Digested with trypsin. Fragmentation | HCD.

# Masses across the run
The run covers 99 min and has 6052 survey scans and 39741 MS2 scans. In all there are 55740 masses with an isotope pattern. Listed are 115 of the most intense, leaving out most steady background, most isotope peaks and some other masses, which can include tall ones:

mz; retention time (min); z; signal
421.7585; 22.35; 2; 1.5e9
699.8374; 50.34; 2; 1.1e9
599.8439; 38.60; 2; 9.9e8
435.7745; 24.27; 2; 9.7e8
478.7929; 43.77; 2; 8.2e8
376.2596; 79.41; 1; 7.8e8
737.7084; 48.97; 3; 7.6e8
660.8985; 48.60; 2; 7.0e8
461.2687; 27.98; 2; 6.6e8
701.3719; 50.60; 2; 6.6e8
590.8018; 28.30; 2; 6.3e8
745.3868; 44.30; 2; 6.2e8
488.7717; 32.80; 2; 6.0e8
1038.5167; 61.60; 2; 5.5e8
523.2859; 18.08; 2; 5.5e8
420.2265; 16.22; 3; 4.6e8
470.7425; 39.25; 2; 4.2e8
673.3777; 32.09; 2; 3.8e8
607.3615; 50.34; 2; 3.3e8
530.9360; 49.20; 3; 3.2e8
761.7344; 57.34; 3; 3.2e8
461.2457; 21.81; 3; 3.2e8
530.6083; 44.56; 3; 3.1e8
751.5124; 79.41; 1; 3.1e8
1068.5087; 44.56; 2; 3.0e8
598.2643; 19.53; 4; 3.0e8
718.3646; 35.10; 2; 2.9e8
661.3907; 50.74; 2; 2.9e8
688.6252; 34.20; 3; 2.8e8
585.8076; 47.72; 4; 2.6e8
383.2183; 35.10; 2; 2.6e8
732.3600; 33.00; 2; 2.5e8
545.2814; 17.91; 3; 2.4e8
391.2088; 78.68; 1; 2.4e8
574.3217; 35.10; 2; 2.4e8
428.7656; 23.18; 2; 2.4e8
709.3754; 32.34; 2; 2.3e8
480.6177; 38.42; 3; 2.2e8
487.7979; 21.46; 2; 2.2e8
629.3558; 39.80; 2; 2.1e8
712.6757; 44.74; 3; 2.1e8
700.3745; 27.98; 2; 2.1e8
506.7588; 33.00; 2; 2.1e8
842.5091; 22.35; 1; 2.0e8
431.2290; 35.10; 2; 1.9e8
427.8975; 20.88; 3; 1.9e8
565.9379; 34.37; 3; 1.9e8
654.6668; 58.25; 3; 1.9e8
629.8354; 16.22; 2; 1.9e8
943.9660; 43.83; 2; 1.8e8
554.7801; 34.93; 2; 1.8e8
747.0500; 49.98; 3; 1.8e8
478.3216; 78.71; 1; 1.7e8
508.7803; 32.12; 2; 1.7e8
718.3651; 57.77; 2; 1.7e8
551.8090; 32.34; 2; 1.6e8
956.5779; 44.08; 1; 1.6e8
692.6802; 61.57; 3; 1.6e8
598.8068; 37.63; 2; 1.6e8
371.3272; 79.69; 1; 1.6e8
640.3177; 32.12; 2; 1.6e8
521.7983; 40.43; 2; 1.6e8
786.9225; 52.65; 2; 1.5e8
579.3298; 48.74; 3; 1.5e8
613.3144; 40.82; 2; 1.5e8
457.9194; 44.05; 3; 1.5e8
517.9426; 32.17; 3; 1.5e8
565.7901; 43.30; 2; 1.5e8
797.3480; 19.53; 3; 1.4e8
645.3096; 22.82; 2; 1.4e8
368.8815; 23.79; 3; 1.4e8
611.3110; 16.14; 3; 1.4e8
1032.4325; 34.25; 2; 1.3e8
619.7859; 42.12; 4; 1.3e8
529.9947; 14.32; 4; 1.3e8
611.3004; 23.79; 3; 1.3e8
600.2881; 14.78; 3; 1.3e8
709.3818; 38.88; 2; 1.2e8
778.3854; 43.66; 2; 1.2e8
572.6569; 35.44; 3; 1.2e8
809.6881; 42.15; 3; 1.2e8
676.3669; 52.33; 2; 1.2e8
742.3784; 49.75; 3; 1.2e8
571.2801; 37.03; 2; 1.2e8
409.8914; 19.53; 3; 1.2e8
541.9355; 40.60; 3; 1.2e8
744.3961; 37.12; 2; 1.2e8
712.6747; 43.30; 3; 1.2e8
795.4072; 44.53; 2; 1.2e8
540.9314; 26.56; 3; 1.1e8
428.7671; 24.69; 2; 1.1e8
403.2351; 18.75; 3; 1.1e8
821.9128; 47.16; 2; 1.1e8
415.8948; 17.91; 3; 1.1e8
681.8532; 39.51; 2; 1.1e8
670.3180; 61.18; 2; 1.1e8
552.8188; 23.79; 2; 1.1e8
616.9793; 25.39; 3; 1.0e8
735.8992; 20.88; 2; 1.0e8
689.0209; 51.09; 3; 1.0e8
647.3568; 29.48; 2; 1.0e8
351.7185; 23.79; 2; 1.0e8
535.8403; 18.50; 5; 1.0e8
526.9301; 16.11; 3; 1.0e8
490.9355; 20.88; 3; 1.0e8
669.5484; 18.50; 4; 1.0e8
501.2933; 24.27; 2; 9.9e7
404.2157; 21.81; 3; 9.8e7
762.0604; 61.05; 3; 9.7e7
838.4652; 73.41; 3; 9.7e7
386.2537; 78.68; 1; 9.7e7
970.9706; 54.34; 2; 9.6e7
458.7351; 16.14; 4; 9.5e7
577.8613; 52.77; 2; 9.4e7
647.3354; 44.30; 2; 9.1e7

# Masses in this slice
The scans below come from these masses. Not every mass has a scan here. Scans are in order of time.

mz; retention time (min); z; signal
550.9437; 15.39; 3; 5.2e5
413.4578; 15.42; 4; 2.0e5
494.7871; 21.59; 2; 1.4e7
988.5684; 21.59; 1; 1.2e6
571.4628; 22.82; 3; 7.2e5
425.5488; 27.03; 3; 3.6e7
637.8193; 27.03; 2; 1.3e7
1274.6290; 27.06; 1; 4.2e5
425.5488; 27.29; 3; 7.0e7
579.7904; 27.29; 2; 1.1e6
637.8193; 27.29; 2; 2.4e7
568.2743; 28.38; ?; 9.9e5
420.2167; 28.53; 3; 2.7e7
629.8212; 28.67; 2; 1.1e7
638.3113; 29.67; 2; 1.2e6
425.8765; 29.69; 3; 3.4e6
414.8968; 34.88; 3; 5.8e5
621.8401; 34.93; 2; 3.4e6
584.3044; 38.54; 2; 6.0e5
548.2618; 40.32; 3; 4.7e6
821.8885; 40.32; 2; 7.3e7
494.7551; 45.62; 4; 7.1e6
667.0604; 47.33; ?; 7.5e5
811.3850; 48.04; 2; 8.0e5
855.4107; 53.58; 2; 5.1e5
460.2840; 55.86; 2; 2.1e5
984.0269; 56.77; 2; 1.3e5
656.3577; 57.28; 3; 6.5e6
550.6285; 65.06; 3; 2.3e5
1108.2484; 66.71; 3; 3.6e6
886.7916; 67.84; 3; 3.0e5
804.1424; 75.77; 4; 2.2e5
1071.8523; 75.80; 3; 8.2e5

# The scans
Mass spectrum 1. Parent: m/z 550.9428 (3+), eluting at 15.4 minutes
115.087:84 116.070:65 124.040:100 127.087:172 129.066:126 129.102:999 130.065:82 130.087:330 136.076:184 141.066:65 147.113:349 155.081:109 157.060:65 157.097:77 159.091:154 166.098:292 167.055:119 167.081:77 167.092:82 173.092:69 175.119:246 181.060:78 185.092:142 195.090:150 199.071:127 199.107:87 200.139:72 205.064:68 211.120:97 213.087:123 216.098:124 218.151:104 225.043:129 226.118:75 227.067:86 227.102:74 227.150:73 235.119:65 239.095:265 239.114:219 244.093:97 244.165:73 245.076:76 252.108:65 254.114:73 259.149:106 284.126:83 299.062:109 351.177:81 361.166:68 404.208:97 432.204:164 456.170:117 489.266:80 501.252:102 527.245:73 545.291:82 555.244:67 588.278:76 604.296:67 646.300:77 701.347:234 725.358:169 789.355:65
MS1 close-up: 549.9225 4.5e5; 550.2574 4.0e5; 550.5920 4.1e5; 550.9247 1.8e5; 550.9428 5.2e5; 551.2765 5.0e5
Ion assignments:
129.102  y1-H2O
147.113  y1
130.087  y1-NH3
701.347  y6
216.098  a2
244.093  b2
227.067  b2-NH3
351.177  y6^2+
489.266  y4
646.300  b11^2+
604.296  y5
Match: NEDKVHNLPDENVK
Match probability: 90%

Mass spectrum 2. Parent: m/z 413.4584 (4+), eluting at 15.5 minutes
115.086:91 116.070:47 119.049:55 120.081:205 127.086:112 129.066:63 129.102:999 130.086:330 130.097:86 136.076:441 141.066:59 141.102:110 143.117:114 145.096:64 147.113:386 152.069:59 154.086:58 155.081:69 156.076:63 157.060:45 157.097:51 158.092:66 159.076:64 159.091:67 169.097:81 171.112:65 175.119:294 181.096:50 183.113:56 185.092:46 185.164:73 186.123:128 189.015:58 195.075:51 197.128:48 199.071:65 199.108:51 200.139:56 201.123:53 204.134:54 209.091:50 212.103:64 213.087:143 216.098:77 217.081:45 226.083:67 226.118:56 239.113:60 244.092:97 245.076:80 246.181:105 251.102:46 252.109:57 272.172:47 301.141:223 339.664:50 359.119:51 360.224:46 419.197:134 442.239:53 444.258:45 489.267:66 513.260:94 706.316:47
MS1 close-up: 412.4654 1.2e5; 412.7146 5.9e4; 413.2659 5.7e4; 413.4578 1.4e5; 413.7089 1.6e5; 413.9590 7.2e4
Same neutral mass as scan 1, at another charge and at about the same time. The peaks in common include scan 1's b2, y1 and y4.
Ion assignments:
129.102  y1-H2O
147.113  y1
130.086  y1-NH3
419.197  b7^2+
246.181  y2
244.092  b2
216.098  a2
226.083  b2-H2O
489.267  y4
359.119  b3
706.316  b6-NH3
360.224  y3
Match: NEDKVHNLPDENVK
Match probability: 99%

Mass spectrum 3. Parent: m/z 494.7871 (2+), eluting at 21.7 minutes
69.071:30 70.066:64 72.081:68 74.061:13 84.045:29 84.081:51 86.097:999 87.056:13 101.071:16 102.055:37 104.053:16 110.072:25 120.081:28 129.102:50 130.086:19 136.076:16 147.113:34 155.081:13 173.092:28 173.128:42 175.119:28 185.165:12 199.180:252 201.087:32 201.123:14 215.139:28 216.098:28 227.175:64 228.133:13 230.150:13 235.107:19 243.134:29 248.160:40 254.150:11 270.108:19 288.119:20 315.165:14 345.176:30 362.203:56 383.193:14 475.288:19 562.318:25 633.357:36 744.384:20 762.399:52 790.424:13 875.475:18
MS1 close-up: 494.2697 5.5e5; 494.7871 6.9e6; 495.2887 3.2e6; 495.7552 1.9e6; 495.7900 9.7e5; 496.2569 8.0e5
Ion assignments:
86.097  imm L/I
199.180  a2
227.175  b2
362.203  y3
762.399  y7
84.081  imm K-NH3
129.102  y1-H2O
173.128  int(SL-CO)
248.160  y2
102.055  imm E
633.357  y6
147.113  y1
201.087  int(EA)
345.176  y3-NH3
243.134  int(LE)
84.045  imm E-H2O
215.139  int(LE-CO)
216.098  int(NT)
173.092  int(EA-CO)
562.318  y5
744.384  y7-H2O
288.119  int(EAS)
270.108  int(EAS-H2O)
475.288  y4
130.086  y1-NH3
875.475  y8
201.123  int(SL)
315.165  int(SLN)
228.133  int(LN)
87.056  imm N
74.061  imm T
230.150  y2-H2O
Match: ILEASLNTK
Match probability: 99%

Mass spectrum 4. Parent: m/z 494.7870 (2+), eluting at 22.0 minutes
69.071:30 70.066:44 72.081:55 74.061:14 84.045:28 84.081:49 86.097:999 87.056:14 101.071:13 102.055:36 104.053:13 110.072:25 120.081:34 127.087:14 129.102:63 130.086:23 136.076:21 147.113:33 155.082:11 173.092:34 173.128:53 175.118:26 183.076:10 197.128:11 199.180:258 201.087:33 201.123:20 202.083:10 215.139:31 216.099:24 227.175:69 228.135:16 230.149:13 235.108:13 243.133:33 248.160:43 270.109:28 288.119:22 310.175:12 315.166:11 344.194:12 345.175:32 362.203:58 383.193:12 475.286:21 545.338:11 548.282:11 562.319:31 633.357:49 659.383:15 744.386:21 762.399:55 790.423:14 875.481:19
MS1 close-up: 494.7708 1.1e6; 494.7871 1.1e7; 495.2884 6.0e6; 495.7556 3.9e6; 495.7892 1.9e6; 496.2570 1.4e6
Same precursor as scan 3 and at about the same time. The peaks in common include that scan's y1, y2, y3, y4, y5, y6, y7 and y8.
Ion assignments:
86.097  imm L/I
199.180  a2
227.175  b2
129.102  y1-H2O
362.203  y3
762.399  y7
173.128  int(SL-CO)
84.081  imm K-NH3
633.357  y6
248.160  y2
102.055  imm E
173.092  int(EA-CO)
201.087  int(EA)
147.113  y1
243.133  int(LE)
345.175  y3-NH3
562.319  y5
215.139  int(LE-CO)
84.045  imm E-H2O
270.109  int(EAS-H2O)
216.099  int(NT)
130.086  y1-NH3
288.119  int(EAS)
744.386  y7-H2O
475.286  y4
201.123  int(SL)
875.481  y8
228.135  int(LN)
74.061  imm T
87.056  imm N
230.149  y2-H2O
344.194  y3-H2O
315.166  int(SLN)
183.076  int(EA-H2O)
Match: ILEASLNTK
Match probability: 99%

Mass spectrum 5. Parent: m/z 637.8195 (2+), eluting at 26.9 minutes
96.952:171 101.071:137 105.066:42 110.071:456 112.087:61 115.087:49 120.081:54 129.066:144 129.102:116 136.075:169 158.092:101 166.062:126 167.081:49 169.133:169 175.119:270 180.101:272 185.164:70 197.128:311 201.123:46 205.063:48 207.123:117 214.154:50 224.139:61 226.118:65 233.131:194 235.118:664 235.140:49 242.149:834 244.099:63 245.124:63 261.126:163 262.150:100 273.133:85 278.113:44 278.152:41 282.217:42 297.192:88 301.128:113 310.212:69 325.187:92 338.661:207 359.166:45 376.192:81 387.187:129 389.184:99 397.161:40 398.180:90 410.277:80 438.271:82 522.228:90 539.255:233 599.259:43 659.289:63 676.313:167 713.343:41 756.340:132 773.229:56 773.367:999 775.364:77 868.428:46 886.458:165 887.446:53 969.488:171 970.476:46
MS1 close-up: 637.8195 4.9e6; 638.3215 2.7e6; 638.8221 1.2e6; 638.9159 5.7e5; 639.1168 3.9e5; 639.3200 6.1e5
Ion assignments:
773.367  y6
242.149  b3
235.118  int(PH)
110.071  imm H
175.119  y1
539.255  y4
338.661  y5^2+
233.131  int(LM(+15.99)-CO)
969.488  y8-CH4SO
136.075  imm Y
676.313  y5
886.458  y7
261.126  int(LM(+15.99))
129.066  b2
101.071  a2
756.340  y6-NH3
387.187  y6^2+
207.123  int(PH-CO)
301.128  int(HY)
158.092  y1-NH3
262.150  y2
389.184  b4
325.187  b4-CH4SO
522.228  y4-NH3
398.180  int(PHY)
273.133  int(HY-CO)
438.271  b5-CH4SO
376.192  y3
659.289  y5-NH3
245.124  y2-NH3
112.087  imm R-NH3
224.139  b3-H2O
214.154  a3
359.166  y3-NH3
278.113  int(YN)
599.259  int(PHYNS)
Match: GALM(+15.99)LPHYNSR
Match probability: 99%

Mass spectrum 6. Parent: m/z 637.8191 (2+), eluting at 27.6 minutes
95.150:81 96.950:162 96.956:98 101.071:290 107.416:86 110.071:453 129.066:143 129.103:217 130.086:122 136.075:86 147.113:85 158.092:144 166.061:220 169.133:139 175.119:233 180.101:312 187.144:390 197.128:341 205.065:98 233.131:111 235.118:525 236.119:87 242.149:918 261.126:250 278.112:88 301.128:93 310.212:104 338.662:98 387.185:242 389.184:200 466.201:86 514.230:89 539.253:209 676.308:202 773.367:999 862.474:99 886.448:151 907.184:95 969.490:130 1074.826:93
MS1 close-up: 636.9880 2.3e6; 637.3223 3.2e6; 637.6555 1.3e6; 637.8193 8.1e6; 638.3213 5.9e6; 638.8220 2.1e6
The same precursor as scan 5. Recurring here: that scan's b4, y1, y4, y5, y5^2+, y6, y6^2+ and y7.
Ion assignments:
773.367  y6
242.149  b3
235.118  int(PH)
110.071  imm H
101.071  a2
261.126  int(LM(+15.99))
387.185  y6^2+
175.119  y1
539.253  y4
676.308  y5
389.184  b4
886.448  y7
158.092  y1-NH3
129.066  b2
969.490  y8-CH4SO
233.131  int(LM(+15.99)-CO)
338.662  y5^2+
301.128  int(HY)
278.112  int(YN)
236.119  int(PH) iso1
136.075  imm Y
Match: GALM(+15.99)LPHYNSR
Match probability: 99%

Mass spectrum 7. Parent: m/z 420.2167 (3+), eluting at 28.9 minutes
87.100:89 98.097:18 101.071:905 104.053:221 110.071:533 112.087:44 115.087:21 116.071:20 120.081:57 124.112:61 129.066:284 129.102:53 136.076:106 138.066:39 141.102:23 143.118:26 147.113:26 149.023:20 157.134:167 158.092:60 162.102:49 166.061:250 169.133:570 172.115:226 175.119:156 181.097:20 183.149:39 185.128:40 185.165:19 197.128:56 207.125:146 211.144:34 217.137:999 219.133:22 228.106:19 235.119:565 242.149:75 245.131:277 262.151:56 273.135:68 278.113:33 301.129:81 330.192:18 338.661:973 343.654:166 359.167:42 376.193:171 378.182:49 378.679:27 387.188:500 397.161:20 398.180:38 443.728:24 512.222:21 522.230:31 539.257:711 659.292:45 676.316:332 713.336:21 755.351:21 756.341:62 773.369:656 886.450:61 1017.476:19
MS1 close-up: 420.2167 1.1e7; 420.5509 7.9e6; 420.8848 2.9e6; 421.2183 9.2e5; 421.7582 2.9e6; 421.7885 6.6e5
Relative to scan 6, this peptide measures about 16.00 Da lighter. Shared peaks include that scan's b3, y1, y4, y5, y5^2+, y6, y6^2+ and y7.
Ion assignments:
217.137  int(LM-CO)
338.661  y5^2+
101.071  a2
539.257  y4
773.369  y6
235.119  int(PH)
110.071  imm H
387.188  y6^2+
676.316  y5
129.066  b2
245.131  int(LM)
104.053  imm M
376.193  y3
157.134  int(AL-CO)
175.119  y1
207.125  int(PH-CO)
136.076  imm Y
301.129  int(HY)
242.149  b3
273.135  int(HY-CO)
756.341  y6-NH3
886.450  y7
158.092  y1-NH3
262.151  y2
378.182  y6-H2O^2+
659.292  y5-NH3
112.087  imm R-NH3
359.167  y3-NH3
185.128  int(AL)
183.149  int(LP-CO)
398.180  int(PHY)
211.144  int(LP)
278.113  int(YN)
522.230  y4-NH3
378.679  y6-NH3^2+
443.728  y7^2+
755.351  y6-H2O
512.222  int(PHYN)
Match: GALMLPHYNSR
Match probability: 99%

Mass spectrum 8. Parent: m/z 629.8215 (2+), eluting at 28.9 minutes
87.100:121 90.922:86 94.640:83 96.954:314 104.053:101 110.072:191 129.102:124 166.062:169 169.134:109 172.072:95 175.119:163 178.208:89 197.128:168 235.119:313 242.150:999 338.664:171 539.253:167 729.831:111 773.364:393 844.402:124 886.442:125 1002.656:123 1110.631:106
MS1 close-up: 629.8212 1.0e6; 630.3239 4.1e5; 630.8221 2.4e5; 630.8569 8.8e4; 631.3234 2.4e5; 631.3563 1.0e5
Same neutral mass as scan 7, in a different charge state and at about the same time. The peaks in common include that scan's b3, y1, y4, y5^2+, y6 and y7.
Ion assignments:
242.150  b3
773.364  y6
235.119  int(PH)
110.072  imm H
338.664  y5^2+
539.253  y4
175.119  y1
886.442  y7
104.053  imm M
Match: GALMLPHYNSR
Match probability: 99%

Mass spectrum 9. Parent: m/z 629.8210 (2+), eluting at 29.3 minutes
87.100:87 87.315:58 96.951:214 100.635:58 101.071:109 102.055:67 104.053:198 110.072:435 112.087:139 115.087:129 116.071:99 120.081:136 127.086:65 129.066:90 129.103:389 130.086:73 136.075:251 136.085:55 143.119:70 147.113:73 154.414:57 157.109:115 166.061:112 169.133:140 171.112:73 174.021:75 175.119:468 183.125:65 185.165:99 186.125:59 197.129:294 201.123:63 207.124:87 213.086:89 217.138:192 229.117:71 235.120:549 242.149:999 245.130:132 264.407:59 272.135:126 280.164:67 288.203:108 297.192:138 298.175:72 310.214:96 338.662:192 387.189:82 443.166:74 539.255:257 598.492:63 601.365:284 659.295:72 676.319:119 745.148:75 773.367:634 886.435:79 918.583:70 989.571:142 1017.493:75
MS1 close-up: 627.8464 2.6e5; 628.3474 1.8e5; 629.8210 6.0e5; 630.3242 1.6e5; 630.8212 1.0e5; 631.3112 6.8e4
Same neutral mass as scan 7, at another charge and at about the same time. Recurring here: scan 7's b2, b3, y1, y4, y5, y5^2+, y6 and y6^2+.
Ion assignments:
242.149  b3
773.367  y6
235.120  int(PH)
175.119  y1
110.072  imm H
539.255  y4
136.075  imm Y
104.053  imm M
217.138  int(LM-CO)
338.662  y5^2+
112.087  imm R-NH3
245.130  int(LM)
676.319  y5
157.109  y1-H2O
101.071  a2
129.066  b2
207.124  int(PH-CO)
387.189  y6^2+
1017.493  y8
659.295  y5-NH3
Match: GALMLPHYNSR
Match probability: 99%

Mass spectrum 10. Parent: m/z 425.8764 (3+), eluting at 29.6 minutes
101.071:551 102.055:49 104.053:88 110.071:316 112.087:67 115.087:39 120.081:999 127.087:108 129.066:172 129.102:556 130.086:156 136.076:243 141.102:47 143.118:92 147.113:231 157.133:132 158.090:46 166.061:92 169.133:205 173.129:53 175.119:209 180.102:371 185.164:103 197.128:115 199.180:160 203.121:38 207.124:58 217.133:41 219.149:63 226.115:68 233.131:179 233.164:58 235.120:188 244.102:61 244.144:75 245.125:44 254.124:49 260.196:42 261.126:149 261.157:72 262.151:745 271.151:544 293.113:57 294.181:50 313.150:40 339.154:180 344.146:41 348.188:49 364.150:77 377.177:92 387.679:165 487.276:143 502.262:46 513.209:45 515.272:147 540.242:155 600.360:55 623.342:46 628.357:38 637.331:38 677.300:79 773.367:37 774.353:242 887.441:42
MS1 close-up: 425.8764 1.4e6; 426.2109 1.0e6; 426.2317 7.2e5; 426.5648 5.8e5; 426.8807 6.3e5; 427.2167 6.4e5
Compared with scan 5, the neutral mass is about 0.98 Da heavier. Recurring here: scan 5's b2, y1 and y2. Moved by the same mass, divided by the ion's charge: scan 5's y3 to 377.177, y4 to 540.242, y5 to 677.300, y5^2+ to 339.154, y6 to 774.353.
Ion assignments:
262.151  y2
101.071  a2
110.071  imm H
136.076  imm Y
774.353  y6
175.119  y1
339.154  y5^2+
129.066  b2
387.679  y6^2+
540.242  y4
377.177  y3
104.053  imm M
677.300  y5
112.087  imm R-NH3
158.090  y1-NH3
513.209  int(PHYN(+0.98))
245.125  y2-NH3
887.441  y7
Match: GALM(+15.99)LPHYN(+0.98)SR
Match probability: 99%

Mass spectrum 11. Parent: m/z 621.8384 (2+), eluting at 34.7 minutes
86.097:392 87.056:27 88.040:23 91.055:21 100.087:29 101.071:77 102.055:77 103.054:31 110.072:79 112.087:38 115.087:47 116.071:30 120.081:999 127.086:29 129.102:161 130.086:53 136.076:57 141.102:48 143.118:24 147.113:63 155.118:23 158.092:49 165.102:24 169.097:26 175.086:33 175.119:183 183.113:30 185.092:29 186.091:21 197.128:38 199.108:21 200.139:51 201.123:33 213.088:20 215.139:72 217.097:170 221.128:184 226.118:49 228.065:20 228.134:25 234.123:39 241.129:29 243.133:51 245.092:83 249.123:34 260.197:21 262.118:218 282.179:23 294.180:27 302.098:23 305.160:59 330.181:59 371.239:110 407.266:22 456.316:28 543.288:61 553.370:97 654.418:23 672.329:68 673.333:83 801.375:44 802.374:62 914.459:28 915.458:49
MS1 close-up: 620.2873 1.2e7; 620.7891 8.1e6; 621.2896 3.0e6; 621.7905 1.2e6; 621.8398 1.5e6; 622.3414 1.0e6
Ion assignments:
120.081  imm F
86.097  imm L/I
221.128  a2
129.102  y1-H2O
553.370  y5
101.071  imm Q
147.113  y1
130.086  y1-NH3
249.123  b2
456.316  y4
294.180  int(PPV)
88.040  imm D
654.418  y6
407.266  int(PPVL)
260.197  y2
Match: TFDPQTPPVLK
Match probability: 98%

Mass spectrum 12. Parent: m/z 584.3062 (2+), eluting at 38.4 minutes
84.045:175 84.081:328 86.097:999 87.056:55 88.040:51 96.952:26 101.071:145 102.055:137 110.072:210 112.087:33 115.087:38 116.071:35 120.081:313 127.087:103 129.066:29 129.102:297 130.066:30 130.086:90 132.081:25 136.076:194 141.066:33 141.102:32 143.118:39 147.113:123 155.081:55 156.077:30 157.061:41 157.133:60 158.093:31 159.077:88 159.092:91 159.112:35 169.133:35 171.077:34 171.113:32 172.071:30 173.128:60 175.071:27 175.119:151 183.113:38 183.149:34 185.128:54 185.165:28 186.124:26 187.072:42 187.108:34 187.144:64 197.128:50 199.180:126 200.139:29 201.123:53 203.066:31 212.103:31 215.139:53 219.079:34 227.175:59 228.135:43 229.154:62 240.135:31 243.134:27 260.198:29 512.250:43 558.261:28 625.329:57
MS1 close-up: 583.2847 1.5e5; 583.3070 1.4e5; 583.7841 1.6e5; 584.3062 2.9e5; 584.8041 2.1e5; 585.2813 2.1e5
Ion assignments:
86.097  imm L/I
136.076  imm Y
175.119  y1
625.329  y5
87.056  imm N
88.040  imm D
512.250  y4
112.087  imm R-NH3
203.066  b2
158.093  y1-NH3
175.071  a2
Match: SDLNLLYSSR
Match probability: 60%

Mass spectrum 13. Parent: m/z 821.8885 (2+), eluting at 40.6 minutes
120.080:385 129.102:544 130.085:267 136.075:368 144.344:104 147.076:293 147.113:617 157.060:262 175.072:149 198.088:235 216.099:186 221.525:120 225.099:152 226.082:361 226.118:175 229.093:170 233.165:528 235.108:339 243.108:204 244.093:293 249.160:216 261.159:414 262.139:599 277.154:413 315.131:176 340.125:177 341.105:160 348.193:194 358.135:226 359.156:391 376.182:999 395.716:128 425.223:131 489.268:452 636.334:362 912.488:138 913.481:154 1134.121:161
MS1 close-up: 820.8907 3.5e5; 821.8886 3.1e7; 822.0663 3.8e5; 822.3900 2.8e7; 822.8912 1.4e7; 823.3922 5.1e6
Ion assignments:
376.182  y3
147.113  y1
262.139  y2
129.102  y1-H2O
233.165  int(LF-CO)
489.268  y4
261.159  int(LF)
277.154  int(YL)
359.156  y3-NH3
120.080  imm F
136.075  imm Y
636.334  y5
226.082  int(NE-H2O)
235.108  int(AY)
244.093  int(NE)
147.076  a2
130.085  y1-NH3
157.060  b2-H2O
198.088  int(SQ-H2O)
358.135  int(NNE)
249.160  int(YL-CO)
243.108  int(QN)
348.193  int(AYL)
216.099  int(SQ)
340.125  int(NNE-H2O)
315.131  int(NEA)
229.093  int(NN)
175.072  b2
912.488  y7
Match: SSQNNEAYLFINDK
Match probability: 99%

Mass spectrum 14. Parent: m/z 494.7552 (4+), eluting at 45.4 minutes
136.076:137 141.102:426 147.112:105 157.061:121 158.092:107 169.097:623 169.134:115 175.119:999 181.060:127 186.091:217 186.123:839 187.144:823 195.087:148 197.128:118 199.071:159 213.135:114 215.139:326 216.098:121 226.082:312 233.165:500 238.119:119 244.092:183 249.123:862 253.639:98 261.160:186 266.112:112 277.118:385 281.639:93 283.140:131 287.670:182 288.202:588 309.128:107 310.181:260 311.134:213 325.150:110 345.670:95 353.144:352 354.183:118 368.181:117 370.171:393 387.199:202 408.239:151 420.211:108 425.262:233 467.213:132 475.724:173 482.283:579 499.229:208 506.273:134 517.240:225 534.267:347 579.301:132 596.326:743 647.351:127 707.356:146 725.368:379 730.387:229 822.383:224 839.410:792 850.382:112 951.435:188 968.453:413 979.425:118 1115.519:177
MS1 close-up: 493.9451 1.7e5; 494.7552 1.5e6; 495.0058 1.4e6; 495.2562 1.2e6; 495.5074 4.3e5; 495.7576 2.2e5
Ion assignments:
175.119  y1
249.123  int(FE-CO)
187.144  int(LT-CO)
839.410  y7
596.326  y5
288.202  y2
482.283  y4
233.165  int(FL-CO)
968.453  y8
370.171  b3-NH3
277.118  int(FE)
725.368  y6
534.267  b4
215.139  int(LT)
226.082  int(EN-H2O)
425.262  y3
730.387  b6-H2O
517.240  b4-NH3
822.383  y7-NH3
387.199  b3
951.435  y8-NH3
261.160  int(FL)
244.092  int(EN)
1115.519  y9
475.724  y8-H2O^2+
408.239  y3-NH3
195.087  int(GH)
707.356  y6-H2O
506.273  a4
579.301  y5-NH3
647.351  b5
216.098  int(EN-CO)
197.128  int(LT-H2O)
354.183  y6-H2O^2+
213.135  y3^2+
420.211  y7^2+
309.128  int(NGH)
158.092  y1-NH3
Match: (+57.02)-SNKFLTLFENENGHIR
Match probability: 55%
Next best: SNK(+57.02)FLTLFENENGHIR, 20%
The site of the modification is ambiguous.

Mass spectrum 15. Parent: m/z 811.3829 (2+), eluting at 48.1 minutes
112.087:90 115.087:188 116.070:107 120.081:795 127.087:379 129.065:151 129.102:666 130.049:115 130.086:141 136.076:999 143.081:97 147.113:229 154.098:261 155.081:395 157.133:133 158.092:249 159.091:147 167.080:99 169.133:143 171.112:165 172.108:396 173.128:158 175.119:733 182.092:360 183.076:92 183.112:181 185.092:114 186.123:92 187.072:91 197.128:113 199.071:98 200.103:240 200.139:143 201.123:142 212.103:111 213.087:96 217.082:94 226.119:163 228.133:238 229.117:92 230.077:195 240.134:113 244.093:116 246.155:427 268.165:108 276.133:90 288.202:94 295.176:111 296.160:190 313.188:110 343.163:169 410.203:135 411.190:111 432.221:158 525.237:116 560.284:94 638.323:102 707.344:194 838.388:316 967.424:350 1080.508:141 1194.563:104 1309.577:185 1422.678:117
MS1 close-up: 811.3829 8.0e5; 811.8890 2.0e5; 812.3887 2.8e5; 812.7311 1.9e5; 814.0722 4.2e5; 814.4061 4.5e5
Ion assignments:
120.081  imm F
175.119  y1
246.155  y2
172.108  a2
182.092  b2-H2O
967.424  y8
838.388  y7
158.092  y1-NH3
200.103  b2
228.133  int(NL)
230.077  int(DN)
707.344  y6
296.160  b3-NH3
1309.577  y11
343.163  int(LDN)
432.221  y4
200.139  int(NL-CO)
201.123  int(LD-CO)
1080.508  y9
410.203  b4-H2O
1422.678  y12
525.237  b5-NH3
411.190  b4-NH3
295.176  b3-H2O
313.188  b3
1194.563  y10
638.323  b6-NH3
560.284  y5
183.076  b2-NH3
229.117  int(LD)
187.072  int(GE)
112.087  imm R-NH3
276.133  int(FQ)
Match: QALDNLEMFQGEAR
Match probability: 99%

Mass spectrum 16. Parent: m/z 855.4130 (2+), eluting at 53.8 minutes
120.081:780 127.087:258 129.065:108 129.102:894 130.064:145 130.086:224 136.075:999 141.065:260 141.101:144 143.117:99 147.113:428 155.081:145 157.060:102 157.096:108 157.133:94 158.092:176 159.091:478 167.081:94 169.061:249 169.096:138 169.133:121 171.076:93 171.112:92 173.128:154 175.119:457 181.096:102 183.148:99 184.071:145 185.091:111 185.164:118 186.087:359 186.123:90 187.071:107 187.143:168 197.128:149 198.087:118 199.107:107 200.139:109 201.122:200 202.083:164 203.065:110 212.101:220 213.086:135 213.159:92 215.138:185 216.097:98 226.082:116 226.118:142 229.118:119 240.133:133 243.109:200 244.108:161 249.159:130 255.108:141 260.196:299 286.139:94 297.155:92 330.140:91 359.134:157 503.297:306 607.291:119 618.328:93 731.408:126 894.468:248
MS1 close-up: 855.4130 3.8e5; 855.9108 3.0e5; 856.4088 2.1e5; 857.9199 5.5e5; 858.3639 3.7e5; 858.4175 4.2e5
Ion assignments:
136.075  imm Y
129.102  y1-H2O
159.091  imm W
147.113  y1
186.087  b2
503.297  y4
260.196  y2
169.061  b2-NH3
894.468  y7
130.086  y1-NH3
158.092  a2
359.134  int(DGW)
255.108  b3-H2O
731.408  y6
286.139  int(LDG)
618.328  y5
330.140  int(SNQ)
Match: ANSDSNQVYLDGWLK
Match probability: 99%

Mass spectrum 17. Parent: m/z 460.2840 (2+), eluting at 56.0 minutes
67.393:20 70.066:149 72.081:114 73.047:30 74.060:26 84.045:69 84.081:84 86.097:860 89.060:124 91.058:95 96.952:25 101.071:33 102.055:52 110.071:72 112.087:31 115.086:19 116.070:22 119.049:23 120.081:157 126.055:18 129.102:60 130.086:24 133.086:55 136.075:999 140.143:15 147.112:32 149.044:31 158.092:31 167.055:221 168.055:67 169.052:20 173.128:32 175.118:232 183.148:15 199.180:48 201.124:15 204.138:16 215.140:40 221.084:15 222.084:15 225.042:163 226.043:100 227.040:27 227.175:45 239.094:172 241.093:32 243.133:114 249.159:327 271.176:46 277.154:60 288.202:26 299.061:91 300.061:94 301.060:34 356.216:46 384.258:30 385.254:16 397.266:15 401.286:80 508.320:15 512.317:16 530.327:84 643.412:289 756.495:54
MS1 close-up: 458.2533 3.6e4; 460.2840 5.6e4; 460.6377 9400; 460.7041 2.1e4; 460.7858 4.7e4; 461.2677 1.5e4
Ion assignments:
136.075  imm Y
86.097  imm L/I
249.159  a2
643.412  y5
175.118  y1
243.133  int(LE)
530.327  y4
401.286  y3
84.045  imm E-H2O
277.154  b2
756.495  y6
102.055  imm E
199.180  int(LL-CO)
356.216  int(LLE)
271.176  y2-NH3
227.175  int(LL)
215.140  int(LE-CO)
158.092  y1-NH3
112.087  imm R-NH3
384.258  y3-NH3
288.202  y2
512.317  y4-H2O
Match: YLLELLR
Match probability: 98%

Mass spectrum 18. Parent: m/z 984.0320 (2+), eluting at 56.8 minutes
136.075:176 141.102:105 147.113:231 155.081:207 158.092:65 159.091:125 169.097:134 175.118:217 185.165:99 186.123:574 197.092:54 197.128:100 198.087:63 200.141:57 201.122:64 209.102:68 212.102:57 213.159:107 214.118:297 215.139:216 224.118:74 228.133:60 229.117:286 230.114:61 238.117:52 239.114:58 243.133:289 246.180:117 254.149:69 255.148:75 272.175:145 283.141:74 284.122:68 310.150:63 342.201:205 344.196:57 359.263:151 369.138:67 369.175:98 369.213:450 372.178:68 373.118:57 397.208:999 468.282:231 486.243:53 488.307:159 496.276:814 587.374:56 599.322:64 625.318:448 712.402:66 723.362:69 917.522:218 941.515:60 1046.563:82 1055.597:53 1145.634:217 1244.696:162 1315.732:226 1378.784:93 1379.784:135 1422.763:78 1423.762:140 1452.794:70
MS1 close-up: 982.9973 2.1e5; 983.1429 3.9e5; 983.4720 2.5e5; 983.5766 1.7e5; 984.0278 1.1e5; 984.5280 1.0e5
Ion assignments:
1315.732  y12
917.522  y8
1145.634  y10
175.118  y1
1244.696  y11
272.175  a2
159.091  imm W
1046.563  y9
1452.794  y13
723.362  b6
158.092  y1-NH3
Match: WLNTHAVVEPFVIATNR
Match probability: 90%

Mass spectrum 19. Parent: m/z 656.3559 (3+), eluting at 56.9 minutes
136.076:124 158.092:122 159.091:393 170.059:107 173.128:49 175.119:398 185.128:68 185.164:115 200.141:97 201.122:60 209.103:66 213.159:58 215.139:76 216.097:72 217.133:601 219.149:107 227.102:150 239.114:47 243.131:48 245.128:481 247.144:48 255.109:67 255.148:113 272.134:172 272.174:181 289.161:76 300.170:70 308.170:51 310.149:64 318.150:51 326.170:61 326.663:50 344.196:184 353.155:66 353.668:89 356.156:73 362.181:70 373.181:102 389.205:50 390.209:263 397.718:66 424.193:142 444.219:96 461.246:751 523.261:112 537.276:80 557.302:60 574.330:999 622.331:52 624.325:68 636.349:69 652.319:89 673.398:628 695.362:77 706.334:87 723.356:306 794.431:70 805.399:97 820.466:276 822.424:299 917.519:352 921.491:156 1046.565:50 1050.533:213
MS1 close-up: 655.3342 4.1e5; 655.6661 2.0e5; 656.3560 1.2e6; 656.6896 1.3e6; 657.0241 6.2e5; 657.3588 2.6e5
Same neutral mass as scan 18, in a different charge state and at about the same time. The peaks in common include scan 18's b6, y1, y8 and y9.
Ion assignments:
574.330  y5
461.246  y4
673.398  y6
217.133  int(PF-CO)
245.128  int(PF)
175.119  y1
159.091  imm W
917.519  y8
723.356  b6
822.424  b7
820.466  y7
390.209  y3
1050.533  b9
344.196  int(PFV)
272.174  a2
272.134  y2-NH3
921.491  b8
227.102  int(EP)
424.193  int(NTHA)
158.092  y1-NH3
185.164  int(VI-CO)
219.149  int(FV-CO)
373.181  y3-NH3
805.399  b7-NH3
444.219  y4-NH3
353.668  b6-NH3^2+
652.319  b5
706.334  b6-NH3
695.362  a6
289.161  y2
216.097  int(NT)
794.431  a7
362.181  b6^2+
300.170  b2
185.128  int(IA)
624.325  a5
353.155  int(NTH)
209.103  int(HA)
310.149  int(THA)
326.170  int(VEP)
557.302  y5-NH3
213.159  int(VI)
318.150  b5-NH3^2+
308.170  int(HAV)
1046.565  y9
326.663  b5^2+
247.144  int(FV)
239.114  int(TH)
Match: WLNTHAVVEPFVIATNR
Match probability: 99%

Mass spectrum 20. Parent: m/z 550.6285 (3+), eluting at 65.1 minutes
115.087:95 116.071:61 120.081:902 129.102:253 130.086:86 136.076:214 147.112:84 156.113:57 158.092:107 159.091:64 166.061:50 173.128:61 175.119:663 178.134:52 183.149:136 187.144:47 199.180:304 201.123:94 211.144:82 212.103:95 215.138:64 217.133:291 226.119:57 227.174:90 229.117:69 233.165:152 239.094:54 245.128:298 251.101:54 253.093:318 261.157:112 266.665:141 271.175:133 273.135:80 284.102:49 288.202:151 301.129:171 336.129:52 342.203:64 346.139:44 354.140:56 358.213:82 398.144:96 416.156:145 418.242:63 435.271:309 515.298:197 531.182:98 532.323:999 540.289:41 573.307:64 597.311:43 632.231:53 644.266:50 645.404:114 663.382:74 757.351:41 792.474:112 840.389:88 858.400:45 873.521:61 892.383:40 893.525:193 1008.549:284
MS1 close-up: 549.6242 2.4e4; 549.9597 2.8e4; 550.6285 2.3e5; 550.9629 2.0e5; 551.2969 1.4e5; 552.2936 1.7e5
Ion assignments:
532.323  y4
120.081  imm F
175.119  y1
253.093  int(HD)
435.271  y3
199.180  a2
245.128  int(PF)
217.133  int(PF-CO)
1008.549  y8
136.076  imm Y
515.298  y4-NH3
893.525  y7
301.129  int(YH)
233.165  int(FI-CO)
288.202  y2
416.156  int(DYH)
266.665  y4^2+
183.149  int(IP-CO)
271.175  y2-NH3
645.404  y5
261.157  int(FI)
792.474  y6
158.092  y1-NH3
531.182  int(DYHD)
201.123  int(LD-CO)
227.174  b2
840.389  b7-H2O
358.213  int(FIP)
211.144  int(IP)
273.135  int(YH-CO)
229.117  int(LD)
342.203  b3
573.307  y9^2+
418.242  y3-NH3
354.140  int(HDT)
336.129  int(HDT-H2O)
858.400  b7
757.351  b6
Match: ILDYHDTFIPFLR
Match probability: 99%

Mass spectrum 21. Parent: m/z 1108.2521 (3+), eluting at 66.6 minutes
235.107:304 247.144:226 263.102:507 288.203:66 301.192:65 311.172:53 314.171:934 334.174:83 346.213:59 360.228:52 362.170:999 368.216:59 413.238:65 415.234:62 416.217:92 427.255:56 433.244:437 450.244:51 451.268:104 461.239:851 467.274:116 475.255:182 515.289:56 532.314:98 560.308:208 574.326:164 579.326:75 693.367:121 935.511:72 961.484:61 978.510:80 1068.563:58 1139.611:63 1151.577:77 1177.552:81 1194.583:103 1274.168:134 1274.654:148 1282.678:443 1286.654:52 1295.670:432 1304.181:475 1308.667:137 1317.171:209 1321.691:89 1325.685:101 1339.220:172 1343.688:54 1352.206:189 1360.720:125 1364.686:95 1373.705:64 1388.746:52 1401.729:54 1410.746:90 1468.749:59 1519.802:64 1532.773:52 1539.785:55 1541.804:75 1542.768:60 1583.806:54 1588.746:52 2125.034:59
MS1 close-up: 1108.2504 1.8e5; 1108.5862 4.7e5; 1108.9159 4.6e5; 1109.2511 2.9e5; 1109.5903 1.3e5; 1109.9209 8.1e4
Ion assignments:
362.170  int(VDF)
314.171  b3
461.239  b4
433.244  a4
1317.171  y22-NH3^2+
560.308  b5
475.255  int(DFVI)
693.367  y5
467.274  int(PVNR)
451.268  y3
1325.685  y22^2+
532.314  a5
1321.691  y11
1151.577  y9
579.326  y4
935.511  y7
288.203  y2
1373.705  y23-NH3^2+
1468.749  y12
1539.785  y13
311.172  int(PVN)
360.228  int(FVI)
Match: VVDFVIPVNRPGK(+86.04)FEAFGLSENKNQYLR
Match probability: 35%

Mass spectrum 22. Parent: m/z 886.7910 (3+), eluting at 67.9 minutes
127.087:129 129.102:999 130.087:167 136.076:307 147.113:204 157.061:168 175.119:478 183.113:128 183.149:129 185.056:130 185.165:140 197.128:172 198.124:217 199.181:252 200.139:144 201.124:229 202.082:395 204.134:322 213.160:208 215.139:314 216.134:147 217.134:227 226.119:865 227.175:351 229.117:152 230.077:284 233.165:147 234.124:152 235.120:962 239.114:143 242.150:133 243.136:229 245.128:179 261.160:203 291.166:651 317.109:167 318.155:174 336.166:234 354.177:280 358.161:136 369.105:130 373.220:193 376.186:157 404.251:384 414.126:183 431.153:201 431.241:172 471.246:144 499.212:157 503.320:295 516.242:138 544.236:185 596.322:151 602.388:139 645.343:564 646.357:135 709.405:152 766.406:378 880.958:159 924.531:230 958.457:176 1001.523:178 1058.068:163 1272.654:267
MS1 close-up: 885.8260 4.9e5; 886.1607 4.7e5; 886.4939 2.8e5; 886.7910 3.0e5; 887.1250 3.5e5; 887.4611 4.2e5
Ion assignments:
645.343  y11^2+
175.119  y1
202.082  b2
766.406  y13^2+
1272.654  y11-NH3
431.153  b4
373.220  y3
544.236  b5
414.126  b4-NH3
1001.523  y17^2+
317.109  b3
1058.068  y18^2+
471.246  int(LELD)
516.242  a5
358.161  int(ELD)
185.056  b2-NH3
Match: SNDNIILELDLEPFNASFPRPTR
Match probability: 90%

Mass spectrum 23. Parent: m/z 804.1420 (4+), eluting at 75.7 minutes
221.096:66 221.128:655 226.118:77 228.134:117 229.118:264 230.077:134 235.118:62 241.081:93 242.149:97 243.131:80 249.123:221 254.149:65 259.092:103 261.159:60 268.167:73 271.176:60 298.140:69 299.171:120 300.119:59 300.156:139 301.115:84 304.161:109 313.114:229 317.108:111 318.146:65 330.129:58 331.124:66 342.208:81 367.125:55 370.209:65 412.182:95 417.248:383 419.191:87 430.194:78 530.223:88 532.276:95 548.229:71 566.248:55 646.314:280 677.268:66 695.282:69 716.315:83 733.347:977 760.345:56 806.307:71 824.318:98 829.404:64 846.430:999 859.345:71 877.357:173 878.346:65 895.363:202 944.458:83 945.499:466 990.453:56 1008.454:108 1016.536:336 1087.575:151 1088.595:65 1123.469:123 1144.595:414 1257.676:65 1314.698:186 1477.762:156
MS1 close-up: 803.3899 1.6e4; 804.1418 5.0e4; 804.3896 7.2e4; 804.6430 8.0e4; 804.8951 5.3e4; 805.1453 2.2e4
Ion assignments:
846.430  y7
733.347  y6
221.128  a2
945.499  y8
1144.595  y11
417.248  y3
1016.536  y9
646.314  y5
229.118  int(ID)
313.114  int(NDT-H2O)
249.123  b2
895.363  b8
1314.698  y13
877.357  b8-H2O
1477.762  y14
1087.575  y10
300.156  int(AID)
230.077  int(ND)
1123.469  b10
299.171  int(LAN)
228.134  int(GLG)
317.108  int(SND)
304.161  y2
1008.454  b9
259.092  int(EE)
242.149  int(LGA)
532.276  y4
241.081  int(EE-H2O)
419.191  b4-H2O
301.115  int(AND)
716.315  y6-NH3
243.131  int(LE)
430.194  int(NDTV)
548.229  b5-H2O
695.282  b6
331.124  int(NDT)
318.146  b3-H2O
1257.676  y12
829.404  y7-NH3
330.129  int(EEA)
566.248  b5
Match: TFSTEEEAIDLANDTVYGLGAAVISNDLER
Match probability: 99%

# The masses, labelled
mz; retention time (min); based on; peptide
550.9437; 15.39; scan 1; NEDKVHNLPDENVK
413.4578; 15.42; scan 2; NEDKVHNLPDENVK
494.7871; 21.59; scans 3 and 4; ILEASLNTK
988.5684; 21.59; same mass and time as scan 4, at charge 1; ILEASLNTK
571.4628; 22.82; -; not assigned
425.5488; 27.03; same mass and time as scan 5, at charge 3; GALM(+15.99)LPHYNSR
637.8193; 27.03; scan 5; GALM(+15.99)LPHYNSR
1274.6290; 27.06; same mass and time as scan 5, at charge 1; GALM(+15.99)LPHYNSR
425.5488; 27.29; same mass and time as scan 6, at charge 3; GALM(+15.99)LPHYNSR
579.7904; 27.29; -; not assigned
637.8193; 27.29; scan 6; GALM(+15.99)LPHYNSR
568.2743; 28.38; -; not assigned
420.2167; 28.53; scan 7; GALMLPHYNSR
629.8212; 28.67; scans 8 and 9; GALMLPHYNSR
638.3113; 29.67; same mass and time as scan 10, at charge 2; GALM(+15.99)LPHYN(+0.98)SR
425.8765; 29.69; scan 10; GALM(+15.99)LPHYN(+0.98)SR
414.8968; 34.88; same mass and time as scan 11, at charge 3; TFDPQTPPVLK
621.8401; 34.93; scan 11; TFDPQTPPVLK
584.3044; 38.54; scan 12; SDLNLLYSSR (uncertain)
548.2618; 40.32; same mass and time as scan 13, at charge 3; SSQNNEAYLFINDK
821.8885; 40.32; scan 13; SSQNNEAYLFINDK
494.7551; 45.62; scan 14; (+57.02)-SNKFLTLFENENGHIR (uncertain)
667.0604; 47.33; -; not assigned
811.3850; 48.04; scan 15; QALDNLEMFQGEAR
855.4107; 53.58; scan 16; ANSDSNQVYLDGWLK
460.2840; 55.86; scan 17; YLLELLR
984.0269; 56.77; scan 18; WLNTHAVVEPFVIATNR
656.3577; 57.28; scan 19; WLNTHAVVEPFVIATNR
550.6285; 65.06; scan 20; ILDYHDTFIPFLR
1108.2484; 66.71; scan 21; VVDFVIPVNRPGK(+86.04)FEAFGLSENKNQYLR (only a guess)
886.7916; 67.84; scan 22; SNDNIILELDLEPFNASFPRPTR
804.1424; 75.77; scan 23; TFSTEEEAIDLANDTVYGLGAAVISNDLER
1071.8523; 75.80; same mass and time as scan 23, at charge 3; TFSTEEEAIDLANDTVYGLGAAVISNDLER